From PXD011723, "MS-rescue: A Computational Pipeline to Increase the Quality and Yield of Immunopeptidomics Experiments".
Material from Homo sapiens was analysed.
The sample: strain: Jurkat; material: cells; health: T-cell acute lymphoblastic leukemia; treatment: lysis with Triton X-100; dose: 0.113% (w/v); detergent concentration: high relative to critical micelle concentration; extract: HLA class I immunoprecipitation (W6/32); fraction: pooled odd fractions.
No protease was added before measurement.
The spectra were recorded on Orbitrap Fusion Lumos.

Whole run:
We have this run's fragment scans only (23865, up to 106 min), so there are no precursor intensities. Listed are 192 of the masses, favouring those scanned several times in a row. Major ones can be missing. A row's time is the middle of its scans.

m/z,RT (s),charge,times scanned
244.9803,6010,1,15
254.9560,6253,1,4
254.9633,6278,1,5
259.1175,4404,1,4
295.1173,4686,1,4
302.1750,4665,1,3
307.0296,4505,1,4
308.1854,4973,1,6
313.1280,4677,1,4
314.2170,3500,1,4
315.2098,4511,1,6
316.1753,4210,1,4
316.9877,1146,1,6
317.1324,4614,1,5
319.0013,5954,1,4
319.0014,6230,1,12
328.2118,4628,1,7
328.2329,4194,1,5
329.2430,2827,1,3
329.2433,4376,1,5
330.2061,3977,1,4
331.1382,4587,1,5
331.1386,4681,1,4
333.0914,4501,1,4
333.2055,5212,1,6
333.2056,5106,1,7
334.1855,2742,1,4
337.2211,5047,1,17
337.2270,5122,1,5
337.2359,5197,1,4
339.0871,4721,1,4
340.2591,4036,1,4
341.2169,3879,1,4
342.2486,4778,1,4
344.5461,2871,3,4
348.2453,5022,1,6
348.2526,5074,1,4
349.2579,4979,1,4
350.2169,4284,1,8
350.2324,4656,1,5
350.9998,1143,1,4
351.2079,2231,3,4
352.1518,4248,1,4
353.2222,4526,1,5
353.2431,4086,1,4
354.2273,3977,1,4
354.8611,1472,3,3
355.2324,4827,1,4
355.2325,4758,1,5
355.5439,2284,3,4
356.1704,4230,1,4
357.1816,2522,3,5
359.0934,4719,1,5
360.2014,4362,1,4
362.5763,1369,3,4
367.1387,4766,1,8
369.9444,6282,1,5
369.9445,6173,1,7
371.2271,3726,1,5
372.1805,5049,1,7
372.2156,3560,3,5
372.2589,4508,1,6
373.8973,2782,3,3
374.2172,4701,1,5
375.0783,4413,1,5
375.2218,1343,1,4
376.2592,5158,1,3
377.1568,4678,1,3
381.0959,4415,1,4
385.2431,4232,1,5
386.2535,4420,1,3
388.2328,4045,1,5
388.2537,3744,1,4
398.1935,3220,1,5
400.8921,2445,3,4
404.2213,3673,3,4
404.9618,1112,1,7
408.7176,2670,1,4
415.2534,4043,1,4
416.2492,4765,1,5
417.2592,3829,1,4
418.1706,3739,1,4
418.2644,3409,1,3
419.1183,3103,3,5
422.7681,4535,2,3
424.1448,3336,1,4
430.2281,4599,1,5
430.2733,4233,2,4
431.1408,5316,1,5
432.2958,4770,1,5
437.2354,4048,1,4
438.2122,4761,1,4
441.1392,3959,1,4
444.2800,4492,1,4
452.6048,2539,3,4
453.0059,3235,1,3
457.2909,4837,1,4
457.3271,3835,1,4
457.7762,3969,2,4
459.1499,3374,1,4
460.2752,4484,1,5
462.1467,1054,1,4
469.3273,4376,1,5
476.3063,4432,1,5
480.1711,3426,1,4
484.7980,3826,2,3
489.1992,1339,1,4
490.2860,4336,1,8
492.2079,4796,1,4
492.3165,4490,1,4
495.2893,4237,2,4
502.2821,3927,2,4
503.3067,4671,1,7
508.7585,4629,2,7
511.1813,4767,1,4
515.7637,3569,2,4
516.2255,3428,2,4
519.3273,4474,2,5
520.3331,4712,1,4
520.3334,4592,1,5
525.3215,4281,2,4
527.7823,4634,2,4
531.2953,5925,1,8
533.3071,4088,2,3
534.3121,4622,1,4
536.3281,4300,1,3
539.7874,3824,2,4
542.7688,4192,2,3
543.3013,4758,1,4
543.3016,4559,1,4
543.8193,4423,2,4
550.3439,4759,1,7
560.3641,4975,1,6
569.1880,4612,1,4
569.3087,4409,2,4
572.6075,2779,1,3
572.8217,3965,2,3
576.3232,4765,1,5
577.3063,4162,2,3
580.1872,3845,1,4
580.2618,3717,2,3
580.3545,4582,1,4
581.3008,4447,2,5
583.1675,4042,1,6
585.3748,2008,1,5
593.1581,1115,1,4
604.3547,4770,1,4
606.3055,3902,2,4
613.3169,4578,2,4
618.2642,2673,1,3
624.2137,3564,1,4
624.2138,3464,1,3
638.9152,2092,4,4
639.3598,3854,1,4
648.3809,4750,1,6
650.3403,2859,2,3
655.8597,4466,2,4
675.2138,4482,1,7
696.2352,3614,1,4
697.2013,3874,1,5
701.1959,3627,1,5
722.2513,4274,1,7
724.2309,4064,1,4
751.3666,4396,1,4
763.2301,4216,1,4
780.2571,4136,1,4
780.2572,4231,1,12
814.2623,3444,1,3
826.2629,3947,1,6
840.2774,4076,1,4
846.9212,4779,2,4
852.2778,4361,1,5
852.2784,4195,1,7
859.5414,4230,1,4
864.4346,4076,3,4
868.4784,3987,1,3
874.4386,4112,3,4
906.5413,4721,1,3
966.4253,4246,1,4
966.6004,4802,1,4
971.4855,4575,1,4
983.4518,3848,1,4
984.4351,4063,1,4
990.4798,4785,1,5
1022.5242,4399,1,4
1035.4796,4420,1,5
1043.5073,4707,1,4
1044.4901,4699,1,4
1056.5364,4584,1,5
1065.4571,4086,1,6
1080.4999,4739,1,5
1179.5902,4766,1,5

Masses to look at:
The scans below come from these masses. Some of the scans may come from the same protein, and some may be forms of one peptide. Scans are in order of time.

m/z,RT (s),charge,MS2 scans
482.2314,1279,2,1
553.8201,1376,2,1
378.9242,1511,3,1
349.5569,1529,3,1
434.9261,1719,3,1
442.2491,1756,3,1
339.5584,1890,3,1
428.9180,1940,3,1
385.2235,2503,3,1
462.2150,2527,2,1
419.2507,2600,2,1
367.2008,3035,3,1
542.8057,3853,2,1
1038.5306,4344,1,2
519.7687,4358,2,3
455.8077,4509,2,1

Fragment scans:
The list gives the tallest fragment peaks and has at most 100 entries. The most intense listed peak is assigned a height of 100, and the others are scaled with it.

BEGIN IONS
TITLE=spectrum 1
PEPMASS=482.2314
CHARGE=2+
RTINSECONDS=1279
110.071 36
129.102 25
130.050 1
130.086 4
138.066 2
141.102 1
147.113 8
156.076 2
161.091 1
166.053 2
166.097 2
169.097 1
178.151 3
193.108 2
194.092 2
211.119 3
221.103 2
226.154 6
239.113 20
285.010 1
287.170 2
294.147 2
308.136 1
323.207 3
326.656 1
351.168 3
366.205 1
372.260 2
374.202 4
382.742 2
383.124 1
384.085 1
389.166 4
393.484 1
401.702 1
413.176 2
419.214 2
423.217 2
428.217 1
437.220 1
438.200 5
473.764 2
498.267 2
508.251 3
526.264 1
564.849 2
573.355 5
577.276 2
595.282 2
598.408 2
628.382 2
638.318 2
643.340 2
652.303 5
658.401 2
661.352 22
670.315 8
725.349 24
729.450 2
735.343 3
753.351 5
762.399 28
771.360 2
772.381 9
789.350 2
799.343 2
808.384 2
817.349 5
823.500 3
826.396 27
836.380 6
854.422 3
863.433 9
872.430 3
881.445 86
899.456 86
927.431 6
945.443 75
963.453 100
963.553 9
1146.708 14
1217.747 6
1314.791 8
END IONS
Peptide candidates:
  HTSSISGM(ox)K (99%)
Protein: Intron Large complex component GCFC2 (GCFC2, P16383)
Annotation: 147.113 y1 | 294.147 y2 | 351.168 y3 | 438.200 y4 | 638.318 y6 | 725.349 y7 | 826.396 y8 | 239.113 b2 | 413.176 b4 | 526.264 b5 | 670.315 b7 | 817.349 b8 | 129.102 y1-H2O | 130.086 y1-NH3 | 287.170 y3-CH4SO | 374.202 y4-CH4SO | 661.352 y7-CH4SO | 762.399 y8-CH4SO | 808.384 y8-H2O | 221.103 b2-H2O | 308.136 b3-H2O | 508.251 b5-H2O | 595.282 b6-H2O | 652.303 b7-H2O | 326.656 b7-H2O++ | 753.351 b8-CH4SO | 799.343 b8-H2O | 211.119 a2 | 498.267 a5 | 789.350 a8 | 963.453 precursor | 110.071 immonium H

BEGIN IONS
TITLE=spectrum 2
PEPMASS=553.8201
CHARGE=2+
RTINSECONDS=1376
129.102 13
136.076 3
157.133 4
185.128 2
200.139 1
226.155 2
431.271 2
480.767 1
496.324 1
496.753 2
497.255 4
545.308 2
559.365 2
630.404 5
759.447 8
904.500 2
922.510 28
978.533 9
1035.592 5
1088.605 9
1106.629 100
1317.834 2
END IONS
Peptide candidates:
  ALYEAKRQK (99%)
Protein: Integrin alpha-3 (ITGA3, P26006)
Annotation: 431.271 y3 | 559.365 y4 | 630.404 y5 | 759.447 y6 | 922.510 y7 | 1035.592 y8 | 185.128 b2 | 480.767 b8++ | 129.102 y1-H2O | 904.500 y7-H2O | 157.133 a2 | 545.308 precursor-NH3++ | 1106.629 precursor | 136.076 immonium Y

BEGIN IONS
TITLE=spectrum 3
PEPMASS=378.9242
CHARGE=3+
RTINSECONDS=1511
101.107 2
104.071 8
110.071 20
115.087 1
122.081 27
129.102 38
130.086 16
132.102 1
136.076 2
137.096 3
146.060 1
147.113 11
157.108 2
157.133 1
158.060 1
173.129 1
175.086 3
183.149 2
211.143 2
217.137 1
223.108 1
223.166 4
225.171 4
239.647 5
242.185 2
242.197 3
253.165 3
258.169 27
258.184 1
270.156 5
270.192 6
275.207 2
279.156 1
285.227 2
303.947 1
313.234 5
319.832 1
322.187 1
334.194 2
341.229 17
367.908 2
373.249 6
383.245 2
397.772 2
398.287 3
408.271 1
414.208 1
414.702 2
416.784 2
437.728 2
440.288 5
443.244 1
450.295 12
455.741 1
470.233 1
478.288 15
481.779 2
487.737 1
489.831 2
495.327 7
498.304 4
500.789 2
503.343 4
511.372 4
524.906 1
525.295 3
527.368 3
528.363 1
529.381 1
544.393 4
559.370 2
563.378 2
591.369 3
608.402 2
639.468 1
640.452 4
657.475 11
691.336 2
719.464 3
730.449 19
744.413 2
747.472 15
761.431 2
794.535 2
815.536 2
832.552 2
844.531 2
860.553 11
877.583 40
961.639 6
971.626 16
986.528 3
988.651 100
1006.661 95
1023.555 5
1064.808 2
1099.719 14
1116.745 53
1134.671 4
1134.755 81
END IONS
Peptide candidates:
  RLAHIRLKK (99%)
Protein: THO complex subunit 5 (THOC5, Q13769)
Annotation: 147.113 y1 | 275.207 y2 | 544.393 y4 | 657.475 y5 | 794.535 y6 | 397.772 y6++ | 489.831 y8++ | 270.192 b2 | 341.229 b3 | 478.288 b4 | 239.647 b4++ | 591.369 b5 | 747.472 b6 | 860.553 b7 | 988.651 b8 | 129.102 y1-H2O | 130.086 y1-NH3 | 258.184 y2-NH3 | 527.368 y4-NH3 | 640.452 y5-NH3 | 253.165 b2-NH3 | 730.449 b6-NH3 | 971.626 b8-NH3 | 242.197 a2 | 313.234 a3 | 450.295 a4 | 563.378 a5 | 373.249 precursor-NH3+++ | 1134.755 precursor | 322.187 int. LAH | 398.287 int. RLK | 511.372 int. IRLK | 101.107 immonium K | 110.071 immonium H

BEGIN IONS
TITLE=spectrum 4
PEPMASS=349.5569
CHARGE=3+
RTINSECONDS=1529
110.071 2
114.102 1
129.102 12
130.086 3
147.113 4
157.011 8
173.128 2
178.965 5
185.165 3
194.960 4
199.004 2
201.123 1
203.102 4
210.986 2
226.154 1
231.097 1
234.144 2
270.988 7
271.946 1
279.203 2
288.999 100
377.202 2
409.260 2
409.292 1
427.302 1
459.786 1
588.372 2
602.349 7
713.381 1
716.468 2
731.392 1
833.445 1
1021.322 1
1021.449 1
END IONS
Peptide candidates:
  KTTKLQLSK (90%)
Protein: DnaJ homolog subfamily A member 2 (DNAJA2, O60884)
Annotation: 147.113 y1 | 234.144 y2 | 588.372 y5 | 716.468 y6 | 409.260 y7++ | 459.786 y8++ | 129.102 y1-H2O | 130.086 y1-NH3

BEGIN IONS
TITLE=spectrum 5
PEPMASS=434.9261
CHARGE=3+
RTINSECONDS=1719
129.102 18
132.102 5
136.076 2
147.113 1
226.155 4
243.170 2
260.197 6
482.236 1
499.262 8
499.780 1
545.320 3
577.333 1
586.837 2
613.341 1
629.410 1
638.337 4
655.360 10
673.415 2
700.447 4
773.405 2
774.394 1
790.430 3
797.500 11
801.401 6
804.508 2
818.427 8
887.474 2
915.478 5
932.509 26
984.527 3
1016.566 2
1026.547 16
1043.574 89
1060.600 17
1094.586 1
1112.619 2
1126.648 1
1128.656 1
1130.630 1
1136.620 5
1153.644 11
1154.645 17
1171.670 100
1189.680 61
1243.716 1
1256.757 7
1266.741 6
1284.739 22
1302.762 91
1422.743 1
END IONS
Peptide candidates:
  RLNDRYPKKL (99%)
Protein: Tubulin gamma-2 chain (TUBG2, Q9NRH3) (or a close relative)
Annotation: 132.102 y1 | 260.197 y2 | 804.508 y6 | 499.262 b4 | 655.360 b5 | 818.427 b6 | 915.478 b7 | 1043.574 b8 | 1171.670 b9 | 243.170 y2-NH3 | 1128.656 y9-H2O | 482.236 b4-NH3 | 638.337 b5-NH3 | 801.401 b6-NH3 | 1026.547 b8-NH3 | 1154.645 b9-NH3 | 577.333 b9-H2O++ | 790.430 a6 | 1302.762 precursor | 226.155 int. PK | 545.320 int. RYPK | 136.076 immonium Y

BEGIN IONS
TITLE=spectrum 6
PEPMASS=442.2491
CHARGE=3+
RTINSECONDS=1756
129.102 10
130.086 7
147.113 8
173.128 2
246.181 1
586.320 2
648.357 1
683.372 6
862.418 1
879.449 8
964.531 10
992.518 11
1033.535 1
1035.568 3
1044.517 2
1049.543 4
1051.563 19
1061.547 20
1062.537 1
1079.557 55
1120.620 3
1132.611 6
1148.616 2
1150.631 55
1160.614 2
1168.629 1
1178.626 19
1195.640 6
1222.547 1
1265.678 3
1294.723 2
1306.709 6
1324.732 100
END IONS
Peptide candidates:
  RTFSRSGSISVK (99%)
Protein: Arginine/serine-rich protein PNISR (PNISR, Q8TF01)
Annotation: 147.113 y1 | 246.181 y2 | 1168.629 y11 | 648.357 b5 | 879.449 b8 | 992.518 b9 | 1079.557 b10 | 1178.626 b11 | 129.102 y1-H2O | 130.086 y1-NH3 | 862.418 b8-NH3 | 1061.547 b10-H2O | 1062.537 b10-NH3 | 1160.614 b11-H2O | 964.531 a9 | 1051.563 a10 | 1150.631 a11 | 1324.732 precursor

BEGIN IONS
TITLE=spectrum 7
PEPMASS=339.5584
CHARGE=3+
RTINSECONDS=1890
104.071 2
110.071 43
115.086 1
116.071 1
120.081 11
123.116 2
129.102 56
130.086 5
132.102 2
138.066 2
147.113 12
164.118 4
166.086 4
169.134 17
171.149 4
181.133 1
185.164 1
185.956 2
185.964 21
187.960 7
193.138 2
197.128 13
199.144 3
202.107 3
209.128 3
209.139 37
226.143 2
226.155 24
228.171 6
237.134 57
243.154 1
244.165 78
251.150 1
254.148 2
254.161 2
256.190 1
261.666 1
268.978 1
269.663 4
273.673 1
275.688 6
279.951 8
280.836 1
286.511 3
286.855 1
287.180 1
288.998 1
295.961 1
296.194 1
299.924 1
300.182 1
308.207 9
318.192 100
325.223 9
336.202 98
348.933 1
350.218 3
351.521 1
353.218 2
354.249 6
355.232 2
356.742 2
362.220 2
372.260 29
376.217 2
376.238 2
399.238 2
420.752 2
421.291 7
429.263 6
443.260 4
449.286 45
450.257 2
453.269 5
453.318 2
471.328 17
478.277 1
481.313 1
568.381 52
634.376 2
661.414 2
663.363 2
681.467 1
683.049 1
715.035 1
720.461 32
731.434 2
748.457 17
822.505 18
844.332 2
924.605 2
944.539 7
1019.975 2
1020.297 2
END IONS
Peptide candidates:
  HVVLPVKPK (99%)
Protein: Cytoskeleton-associated protein 2-like (CKAP2L, Q8IYA6)
Annotation: 147.113 y1 | 244.165 y2 | 372.260 y3 | 471.328 y4 | 568.381 y5 | 681.467 y6 | 237.134 b2 | 336.202 b3 | 449.286 b4 | 273.673 b5++ | 129.102 y1-H2O | 130.086 y1-NH3 | 226.155 y2-H2O | 354.249 y3-H2O | 355.232 y3-NH3 | 453.318 y4-H2O | 318.192 b3-H2O | 209.139 a2 | 308.207 a3 | 421.291 a4 | 169.134 int. PV-CO | 171.149 int. VV-CO | 197.128 int. PV | 199.144 int. VV | 228.171 int. VK | 325.223 int. PVK | 110.071 immonium H

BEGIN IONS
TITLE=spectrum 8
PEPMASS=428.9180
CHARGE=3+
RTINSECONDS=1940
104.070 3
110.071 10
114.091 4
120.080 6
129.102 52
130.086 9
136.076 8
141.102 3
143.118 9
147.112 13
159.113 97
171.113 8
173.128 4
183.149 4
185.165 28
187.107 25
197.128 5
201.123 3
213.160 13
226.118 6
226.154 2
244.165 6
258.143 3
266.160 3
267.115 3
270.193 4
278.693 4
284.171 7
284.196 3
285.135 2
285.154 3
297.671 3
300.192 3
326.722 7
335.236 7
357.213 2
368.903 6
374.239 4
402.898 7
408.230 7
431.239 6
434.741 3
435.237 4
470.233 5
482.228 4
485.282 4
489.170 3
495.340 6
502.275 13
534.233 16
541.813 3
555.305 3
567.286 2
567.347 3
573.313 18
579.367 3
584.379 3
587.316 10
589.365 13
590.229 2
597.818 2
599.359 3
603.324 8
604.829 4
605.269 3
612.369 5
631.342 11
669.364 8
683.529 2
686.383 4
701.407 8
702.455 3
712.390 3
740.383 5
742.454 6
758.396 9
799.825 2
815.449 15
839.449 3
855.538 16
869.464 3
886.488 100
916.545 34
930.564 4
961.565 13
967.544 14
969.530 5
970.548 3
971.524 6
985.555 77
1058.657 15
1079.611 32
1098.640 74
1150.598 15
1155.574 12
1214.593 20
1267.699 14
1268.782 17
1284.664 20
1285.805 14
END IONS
Peptide candidates:
  SVIVANKAAFHK (99%)
Protein: Desmoglein-2 (DSG2, Q14126)
Annotation: 147.112 y1 | 284.171 y2 | 431.239 y3 | 502.275 y4 | 573.313 y5 | 701.407 y6 | 815.449 y7 | 408.230 y7++ | 886.488 y8 | 985.555 y9 | 1098.640 y10 | 599.359 y11++ | 187.107 b2 | 300.192 b3 | 129.102 y1-H2O | 130.086 y1-NH3 | 266.160 y2-H2O | 869.464 y8-NH3 | 435.237 y8-NH3++ | 159.113 a2 | 143.118 int. VA-CO | 171.113 int. VA | 185.165 int. VI-CO | 213.160 int. VI | 284.196 int. IVA | 285.135 int. FH | 285.154 int. VAN | 110.071 immonium H | 120.080 immonium F
Probable co-eluting peptide: KVKDILSKVQK (3+, m/z 429.28): 374.239 y3 | 584.379 b5 | 589.365 y5 | 930.564 y8 | 1058.657 y9

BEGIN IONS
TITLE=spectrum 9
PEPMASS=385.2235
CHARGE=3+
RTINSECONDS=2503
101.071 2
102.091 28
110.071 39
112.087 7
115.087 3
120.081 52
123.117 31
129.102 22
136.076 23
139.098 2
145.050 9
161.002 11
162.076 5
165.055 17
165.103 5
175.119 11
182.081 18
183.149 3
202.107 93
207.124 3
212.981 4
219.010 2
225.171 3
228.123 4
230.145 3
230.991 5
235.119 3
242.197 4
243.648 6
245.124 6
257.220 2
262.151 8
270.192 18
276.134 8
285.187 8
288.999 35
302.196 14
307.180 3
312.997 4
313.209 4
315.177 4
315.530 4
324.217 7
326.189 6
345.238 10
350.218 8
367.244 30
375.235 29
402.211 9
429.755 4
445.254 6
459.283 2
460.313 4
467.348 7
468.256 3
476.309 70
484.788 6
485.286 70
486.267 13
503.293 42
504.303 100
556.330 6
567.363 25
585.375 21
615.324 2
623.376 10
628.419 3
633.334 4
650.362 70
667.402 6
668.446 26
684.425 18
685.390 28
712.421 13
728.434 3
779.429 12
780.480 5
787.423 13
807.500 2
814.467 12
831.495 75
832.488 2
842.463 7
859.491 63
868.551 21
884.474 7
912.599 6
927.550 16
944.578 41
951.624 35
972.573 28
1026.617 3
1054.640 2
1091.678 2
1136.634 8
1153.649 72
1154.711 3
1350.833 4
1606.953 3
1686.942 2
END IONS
Peptide candidates:
  RLPHFQLSR (99%)
Protein: Transmembrane protein 33 (TMEM33, P57088)
Annotation: 175.119 y1 | 262.151 y2 | 375.235 y3 | 503.293 y4 | 650.362 y5 | 787.423 y6 | 884.474 y7 | 270.192 b2 | 367.244 b3 | 504.303 b4 | 326.189 b5++ | 779.429 b6 | 245.124 y2-NH3 | 485.286 y4-H2O | 486.267 y4-NH3 | 633.334 y5-NH3 | 350.218 b3-NH3 | 243.648 b4-H2O++ | 242.197 a2 | 476.309 a4 | 101.071 immonium Q | 110.071 immonium H | 112.087 immonium R-NH3 | 120.081 immonium F
Probable co-eluting peptide: RRKDGVFLY (3+, m/z 385.22): 182.081 y1 | 313.209 b2 | 556.330 b4 | 712.421 b6 | 859.491 b7 | 972.573 b8

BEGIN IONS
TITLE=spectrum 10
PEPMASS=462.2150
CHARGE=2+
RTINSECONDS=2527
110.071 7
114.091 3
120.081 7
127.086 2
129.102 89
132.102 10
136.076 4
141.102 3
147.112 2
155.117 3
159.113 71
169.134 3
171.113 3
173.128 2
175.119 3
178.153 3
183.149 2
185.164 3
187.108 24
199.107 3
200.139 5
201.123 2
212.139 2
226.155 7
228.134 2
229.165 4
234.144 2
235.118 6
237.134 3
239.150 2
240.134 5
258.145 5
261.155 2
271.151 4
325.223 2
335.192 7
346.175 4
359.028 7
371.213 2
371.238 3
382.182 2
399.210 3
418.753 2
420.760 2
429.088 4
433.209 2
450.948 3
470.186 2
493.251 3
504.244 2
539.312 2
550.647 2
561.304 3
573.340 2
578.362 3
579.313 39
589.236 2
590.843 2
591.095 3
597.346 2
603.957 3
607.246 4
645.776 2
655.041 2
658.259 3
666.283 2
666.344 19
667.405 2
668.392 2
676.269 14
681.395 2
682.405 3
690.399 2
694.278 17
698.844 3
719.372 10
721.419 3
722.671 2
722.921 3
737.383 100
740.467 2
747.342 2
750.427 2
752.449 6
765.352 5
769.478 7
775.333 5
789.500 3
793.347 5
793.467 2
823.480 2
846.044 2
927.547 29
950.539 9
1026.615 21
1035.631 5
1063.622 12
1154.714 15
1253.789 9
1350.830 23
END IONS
Peptide candidates: no reliable match
Seems to contain ions of: SVASPFTSK (2+, m/z 462.25): 147.112 y1 | 187.108 b2 | 234.144 y2 | 258.145 b3 | 335.192 y3 | 579.313 y5 | 666.344 y6 | 737.383 y7

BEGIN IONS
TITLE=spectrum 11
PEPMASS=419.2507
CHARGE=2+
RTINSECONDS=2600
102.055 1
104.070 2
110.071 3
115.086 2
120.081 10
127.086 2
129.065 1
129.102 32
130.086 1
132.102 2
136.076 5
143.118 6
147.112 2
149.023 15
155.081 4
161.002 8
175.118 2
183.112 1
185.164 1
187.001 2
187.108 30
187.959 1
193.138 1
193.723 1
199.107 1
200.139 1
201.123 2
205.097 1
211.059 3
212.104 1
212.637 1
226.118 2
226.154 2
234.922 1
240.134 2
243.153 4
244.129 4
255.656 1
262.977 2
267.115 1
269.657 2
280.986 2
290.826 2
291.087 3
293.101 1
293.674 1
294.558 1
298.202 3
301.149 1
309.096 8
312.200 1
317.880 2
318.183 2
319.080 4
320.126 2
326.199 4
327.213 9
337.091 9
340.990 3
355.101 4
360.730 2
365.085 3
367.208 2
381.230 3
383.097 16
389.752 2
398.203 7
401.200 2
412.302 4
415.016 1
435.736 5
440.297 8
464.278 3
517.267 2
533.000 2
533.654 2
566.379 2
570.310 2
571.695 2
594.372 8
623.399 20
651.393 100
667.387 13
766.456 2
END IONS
Peptide candidates:
  AVRIPGGPA (99%)
Protein: Furin (FURIN, P09958)
Annotation: 187.108 y2 | 244.129 y3 | 301.149 y4 | 398.203 y5 | 667.387 y7 | 766.456 y8 | 327.213 b3 | 440.297 b4 | 594.372 b6 | 651.393 b7 | 326.199 b7++ | 226.118 y3-H2O | 143.118 a2 | 412.302 a4 | 566.379 a6 | 623.399 a7 | 127.086 int. PG-CO | 155.081 int. PG | 212.104 int. PGG

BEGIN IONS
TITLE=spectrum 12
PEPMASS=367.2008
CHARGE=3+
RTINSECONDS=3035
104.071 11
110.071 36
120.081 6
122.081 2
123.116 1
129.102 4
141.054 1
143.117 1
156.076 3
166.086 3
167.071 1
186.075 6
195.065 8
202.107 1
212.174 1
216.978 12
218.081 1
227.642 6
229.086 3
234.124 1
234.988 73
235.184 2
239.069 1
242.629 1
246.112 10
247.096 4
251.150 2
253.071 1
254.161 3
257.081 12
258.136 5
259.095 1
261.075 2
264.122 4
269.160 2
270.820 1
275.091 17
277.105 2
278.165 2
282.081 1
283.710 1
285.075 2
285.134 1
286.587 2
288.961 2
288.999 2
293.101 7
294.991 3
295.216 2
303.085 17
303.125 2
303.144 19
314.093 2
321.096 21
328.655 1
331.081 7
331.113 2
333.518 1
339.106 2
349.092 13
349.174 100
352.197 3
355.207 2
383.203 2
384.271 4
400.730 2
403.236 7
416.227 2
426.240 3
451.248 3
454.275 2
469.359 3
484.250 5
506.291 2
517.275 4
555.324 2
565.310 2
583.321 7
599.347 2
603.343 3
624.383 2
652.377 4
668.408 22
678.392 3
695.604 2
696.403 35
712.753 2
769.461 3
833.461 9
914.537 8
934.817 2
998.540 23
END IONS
Peptide candidates:
  TPREVTLHF (99%)
Protein: Tyrosine-protein phosphatase non-receptor type 7 (PTPN7, P35236)
Annotation: 166.086 y1 | 303.144 y2 | 416.227 y3 | 517.275 y4 | 451.248 y7++ | 998.540 y8 | 333.518 y8+++ | 355.207 b3 | 484.250 b4 | 242.629 b4++ | 583.321 b5 | 285.134 y2-H2O | 565.310 b5-H2O | 555.324 a5 | 110.071 immonium H | 120.081 immonium F

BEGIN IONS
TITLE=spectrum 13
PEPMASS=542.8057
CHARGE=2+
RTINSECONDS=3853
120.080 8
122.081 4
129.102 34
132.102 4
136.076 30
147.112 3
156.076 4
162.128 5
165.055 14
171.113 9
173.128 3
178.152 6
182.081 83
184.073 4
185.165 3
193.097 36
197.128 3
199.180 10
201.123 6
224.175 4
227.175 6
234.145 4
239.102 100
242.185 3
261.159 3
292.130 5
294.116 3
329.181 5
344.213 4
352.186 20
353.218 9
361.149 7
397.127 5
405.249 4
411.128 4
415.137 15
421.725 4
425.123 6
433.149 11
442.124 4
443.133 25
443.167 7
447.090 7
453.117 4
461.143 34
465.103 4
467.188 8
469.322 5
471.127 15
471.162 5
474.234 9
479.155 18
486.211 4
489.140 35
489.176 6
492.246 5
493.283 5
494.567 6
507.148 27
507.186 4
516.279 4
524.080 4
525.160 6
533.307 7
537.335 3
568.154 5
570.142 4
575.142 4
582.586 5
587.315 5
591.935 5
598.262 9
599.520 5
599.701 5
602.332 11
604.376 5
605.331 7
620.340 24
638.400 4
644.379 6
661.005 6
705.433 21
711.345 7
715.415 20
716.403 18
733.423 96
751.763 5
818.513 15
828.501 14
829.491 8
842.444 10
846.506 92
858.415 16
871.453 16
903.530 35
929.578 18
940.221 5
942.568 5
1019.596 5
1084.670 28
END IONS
Peptide candidates:
  KLYQSIIGY (99%)
Protein: Protein diaphanous homolog 3 (DIAPH3, Q9NSV4)
Annotation: 182.081 y1 | 239.102 y2 | 352.186 y3 | 242.185 b2 | 405.249 b3 | 533.307 b4 | 620.340 b5 | 733.423 b6 | 846.506 b7 | 903.530 b8 | 224.175 b2-H2O | 516.279 b4-NH3 | 602.332 b5-H2O | 715.415 b6-H2O | 716.403 b6-NH3 | 828.501 b7-H2O | 705.433 a6 | 818.513 a7 | 171.113 int. IG | 173.128 int. SI-CO | 199.180 int. II-CO | 201.123 int. SI | 227.175 int. II | 292.130 int. YQ | 329.181 int. QSI | 492.246 int. LYQS | 136.076 immonium Y

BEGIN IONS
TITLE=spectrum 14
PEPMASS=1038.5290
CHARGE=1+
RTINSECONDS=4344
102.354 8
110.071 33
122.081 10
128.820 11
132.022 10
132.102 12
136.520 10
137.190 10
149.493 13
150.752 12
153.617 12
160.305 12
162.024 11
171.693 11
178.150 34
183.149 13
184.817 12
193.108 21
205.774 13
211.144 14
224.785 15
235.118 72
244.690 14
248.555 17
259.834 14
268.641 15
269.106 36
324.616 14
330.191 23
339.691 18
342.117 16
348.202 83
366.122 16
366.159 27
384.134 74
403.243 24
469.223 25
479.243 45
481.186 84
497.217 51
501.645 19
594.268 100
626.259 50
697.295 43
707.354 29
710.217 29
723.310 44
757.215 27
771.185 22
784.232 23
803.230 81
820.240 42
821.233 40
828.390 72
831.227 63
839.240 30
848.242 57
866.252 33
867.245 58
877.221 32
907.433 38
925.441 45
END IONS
Peptide candidates:
  IPHMDIEAL (99%)
Protein: Large ribosomal subunit protein uL1 (RPL10A, P62906)
Annotation: 132.102 y1 | 828.390 y7 | 925.441 y8 | 211.144 b2 | 348.202 b3 | 479.243 b4 | 594.268 b5 | 707.354 b6 | 907.433 b8 | 183.149 a2 | 366.159 int. PHM | 384.134 int. HMD | 481.186 int. PHMD | 497.217 int. HMDI | 723.310 int. PHMDIE | 110.071 immonium H

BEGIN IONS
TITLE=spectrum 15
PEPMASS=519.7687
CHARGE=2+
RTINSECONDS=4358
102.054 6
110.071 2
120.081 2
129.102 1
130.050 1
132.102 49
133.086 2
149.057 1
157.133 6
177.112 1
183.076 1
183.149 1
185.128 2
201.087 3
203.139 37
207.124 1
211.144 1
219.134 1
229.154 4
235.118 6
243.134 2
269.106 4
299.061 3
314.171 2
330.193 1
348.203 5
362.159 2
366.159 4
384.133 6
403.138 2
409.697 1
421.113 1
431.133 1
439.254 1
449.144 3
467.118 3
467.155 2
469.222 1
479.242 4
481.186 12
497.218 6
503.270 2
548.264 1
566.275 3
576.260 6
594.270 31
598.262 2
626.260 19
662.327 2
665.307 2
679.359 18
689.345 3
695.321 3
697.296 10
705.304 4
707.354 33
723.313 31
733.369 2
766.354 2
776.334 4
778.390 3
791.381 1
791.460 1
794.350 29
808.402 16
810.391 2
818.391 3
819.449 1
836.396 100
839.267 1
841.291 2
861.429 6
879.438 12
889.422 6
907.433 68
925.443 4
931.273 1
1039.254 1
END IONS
The same neutral mass as scan 14, at another charge and at about the same time. Shared peaks include scan 14's b2, b3, b4, b5, b6, b8, y1 and y8.
Peptide candidates:
  IPHMDIEAL (99%)
Protein: Large ribosomal subunit protein uL1 (RPL10A, P62906)
Annotation: 132.102 y1 | 203.139 y2 | 925.443 y8 | 211.144 b2 | 348.203 b3 | 479.242 b4 | 594.270 b5 | 707.354 b6 | 836.396 b7 | 907.433 b8 | 185.128 y2-H2O | 314.171 y3-H2O | 330.193 b3-H2O | 576.260 b5-H2O | 689.345 b6-H2O | 818.391 b7-H2O | 409.697 b7-H2O++ | 889.422 b8-H2O | 183.149 a2 | 566.275 a5 | 679.359 a6 | 808.402 a7 | 879.438 a8 | 183.076 int. EA-H2O | 201.087 int. EA | 207.124 int. PH-CO | 235.118 int. PH | 243.134 int. IE | 269.106 int. HM | 366.159 int. PHM | 384.133 int. HMD | 481.186 int. PHMD | 497.218 int. HMDI | 723.313 int. PHMDIE | 102.054 immonium E | 110.071 immonium H

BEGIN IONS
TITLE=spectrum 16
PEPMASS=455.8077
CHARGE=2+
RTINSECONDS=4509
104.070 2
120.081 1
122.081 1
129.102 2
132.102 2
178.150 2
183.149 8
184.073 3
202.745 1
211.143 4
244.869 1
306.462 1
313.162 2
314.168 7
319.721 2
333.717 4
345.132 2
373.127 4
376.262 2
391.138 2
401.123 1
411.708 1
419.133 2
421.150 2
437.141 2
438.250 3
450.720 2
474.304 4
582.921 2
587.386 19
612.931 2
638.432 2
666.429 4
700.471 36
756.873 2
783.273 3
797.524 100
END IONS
Peptide candidates:
  LPLLRSVL (90%)
Protein: Transmembrane protein 33 (TMEM33, P57088) (or a close relative)
Annotation: 132.102 y1 | 474.304 y4 | 587.386 y5 | 700.471 y6 | 797.524 y7 | 211.143 b2 | 183.149 a2 | 666.429 int. PLLRSV

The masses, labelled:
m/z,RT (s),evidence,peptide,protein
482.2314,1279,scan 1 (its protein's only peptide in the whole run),HTSSISGM(ox)K,GCFC2 (rests on one peptide)
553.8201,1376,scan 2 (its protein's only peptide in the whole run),ALYEAKRQK,ITGA3 (rests on one peptide)
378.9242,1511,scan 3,RLAHIRLKK,THOC5
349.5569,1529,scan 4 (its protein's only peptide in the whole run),KTTKLQLSK,DNAJA2 (rests on one peptide)
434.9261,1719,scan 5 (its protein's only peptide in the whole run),RLNDRYPKKL,TUBG2 (or a close relative) (rests on one peptide)
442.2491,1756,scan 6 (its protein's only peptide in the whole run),RTFSRSGSISVK,PNISR (rests on one peptide)
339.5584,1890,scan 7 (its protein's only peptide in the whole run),HVVLPVKPK,CKAP2L (rests on one peptide)
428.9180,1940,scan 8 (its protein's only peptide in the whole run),SVIVANKAAFHK,DSG2 (rests on one peptide)
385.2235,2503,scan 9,RLPHFQLSR,TMEM33
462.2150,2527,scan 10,unassigned,-
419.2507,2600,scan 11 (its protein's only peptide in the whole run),AVRIPGGPA,FURIN (rests on one peptide)
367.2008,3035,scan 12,TPREVTLHF,PTPN7
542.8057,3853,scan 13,KLYQSIIGY,DIAPH3
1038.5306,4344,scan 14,IPHMDIEAL,RPL10A
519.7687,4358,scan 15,IPHMDIEAL,RPL10A
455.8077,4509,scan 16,LPLLRSVL,TMEM33 (or a close relative)

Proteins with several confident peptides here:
- Scans 9 and 16: 2 peptides of Transmembrane protein 33 (TMEM33, P57088). These scans cover residues 73-81 and 139-146 of its 247 residues. 1 of the peptides could also come from a close relative.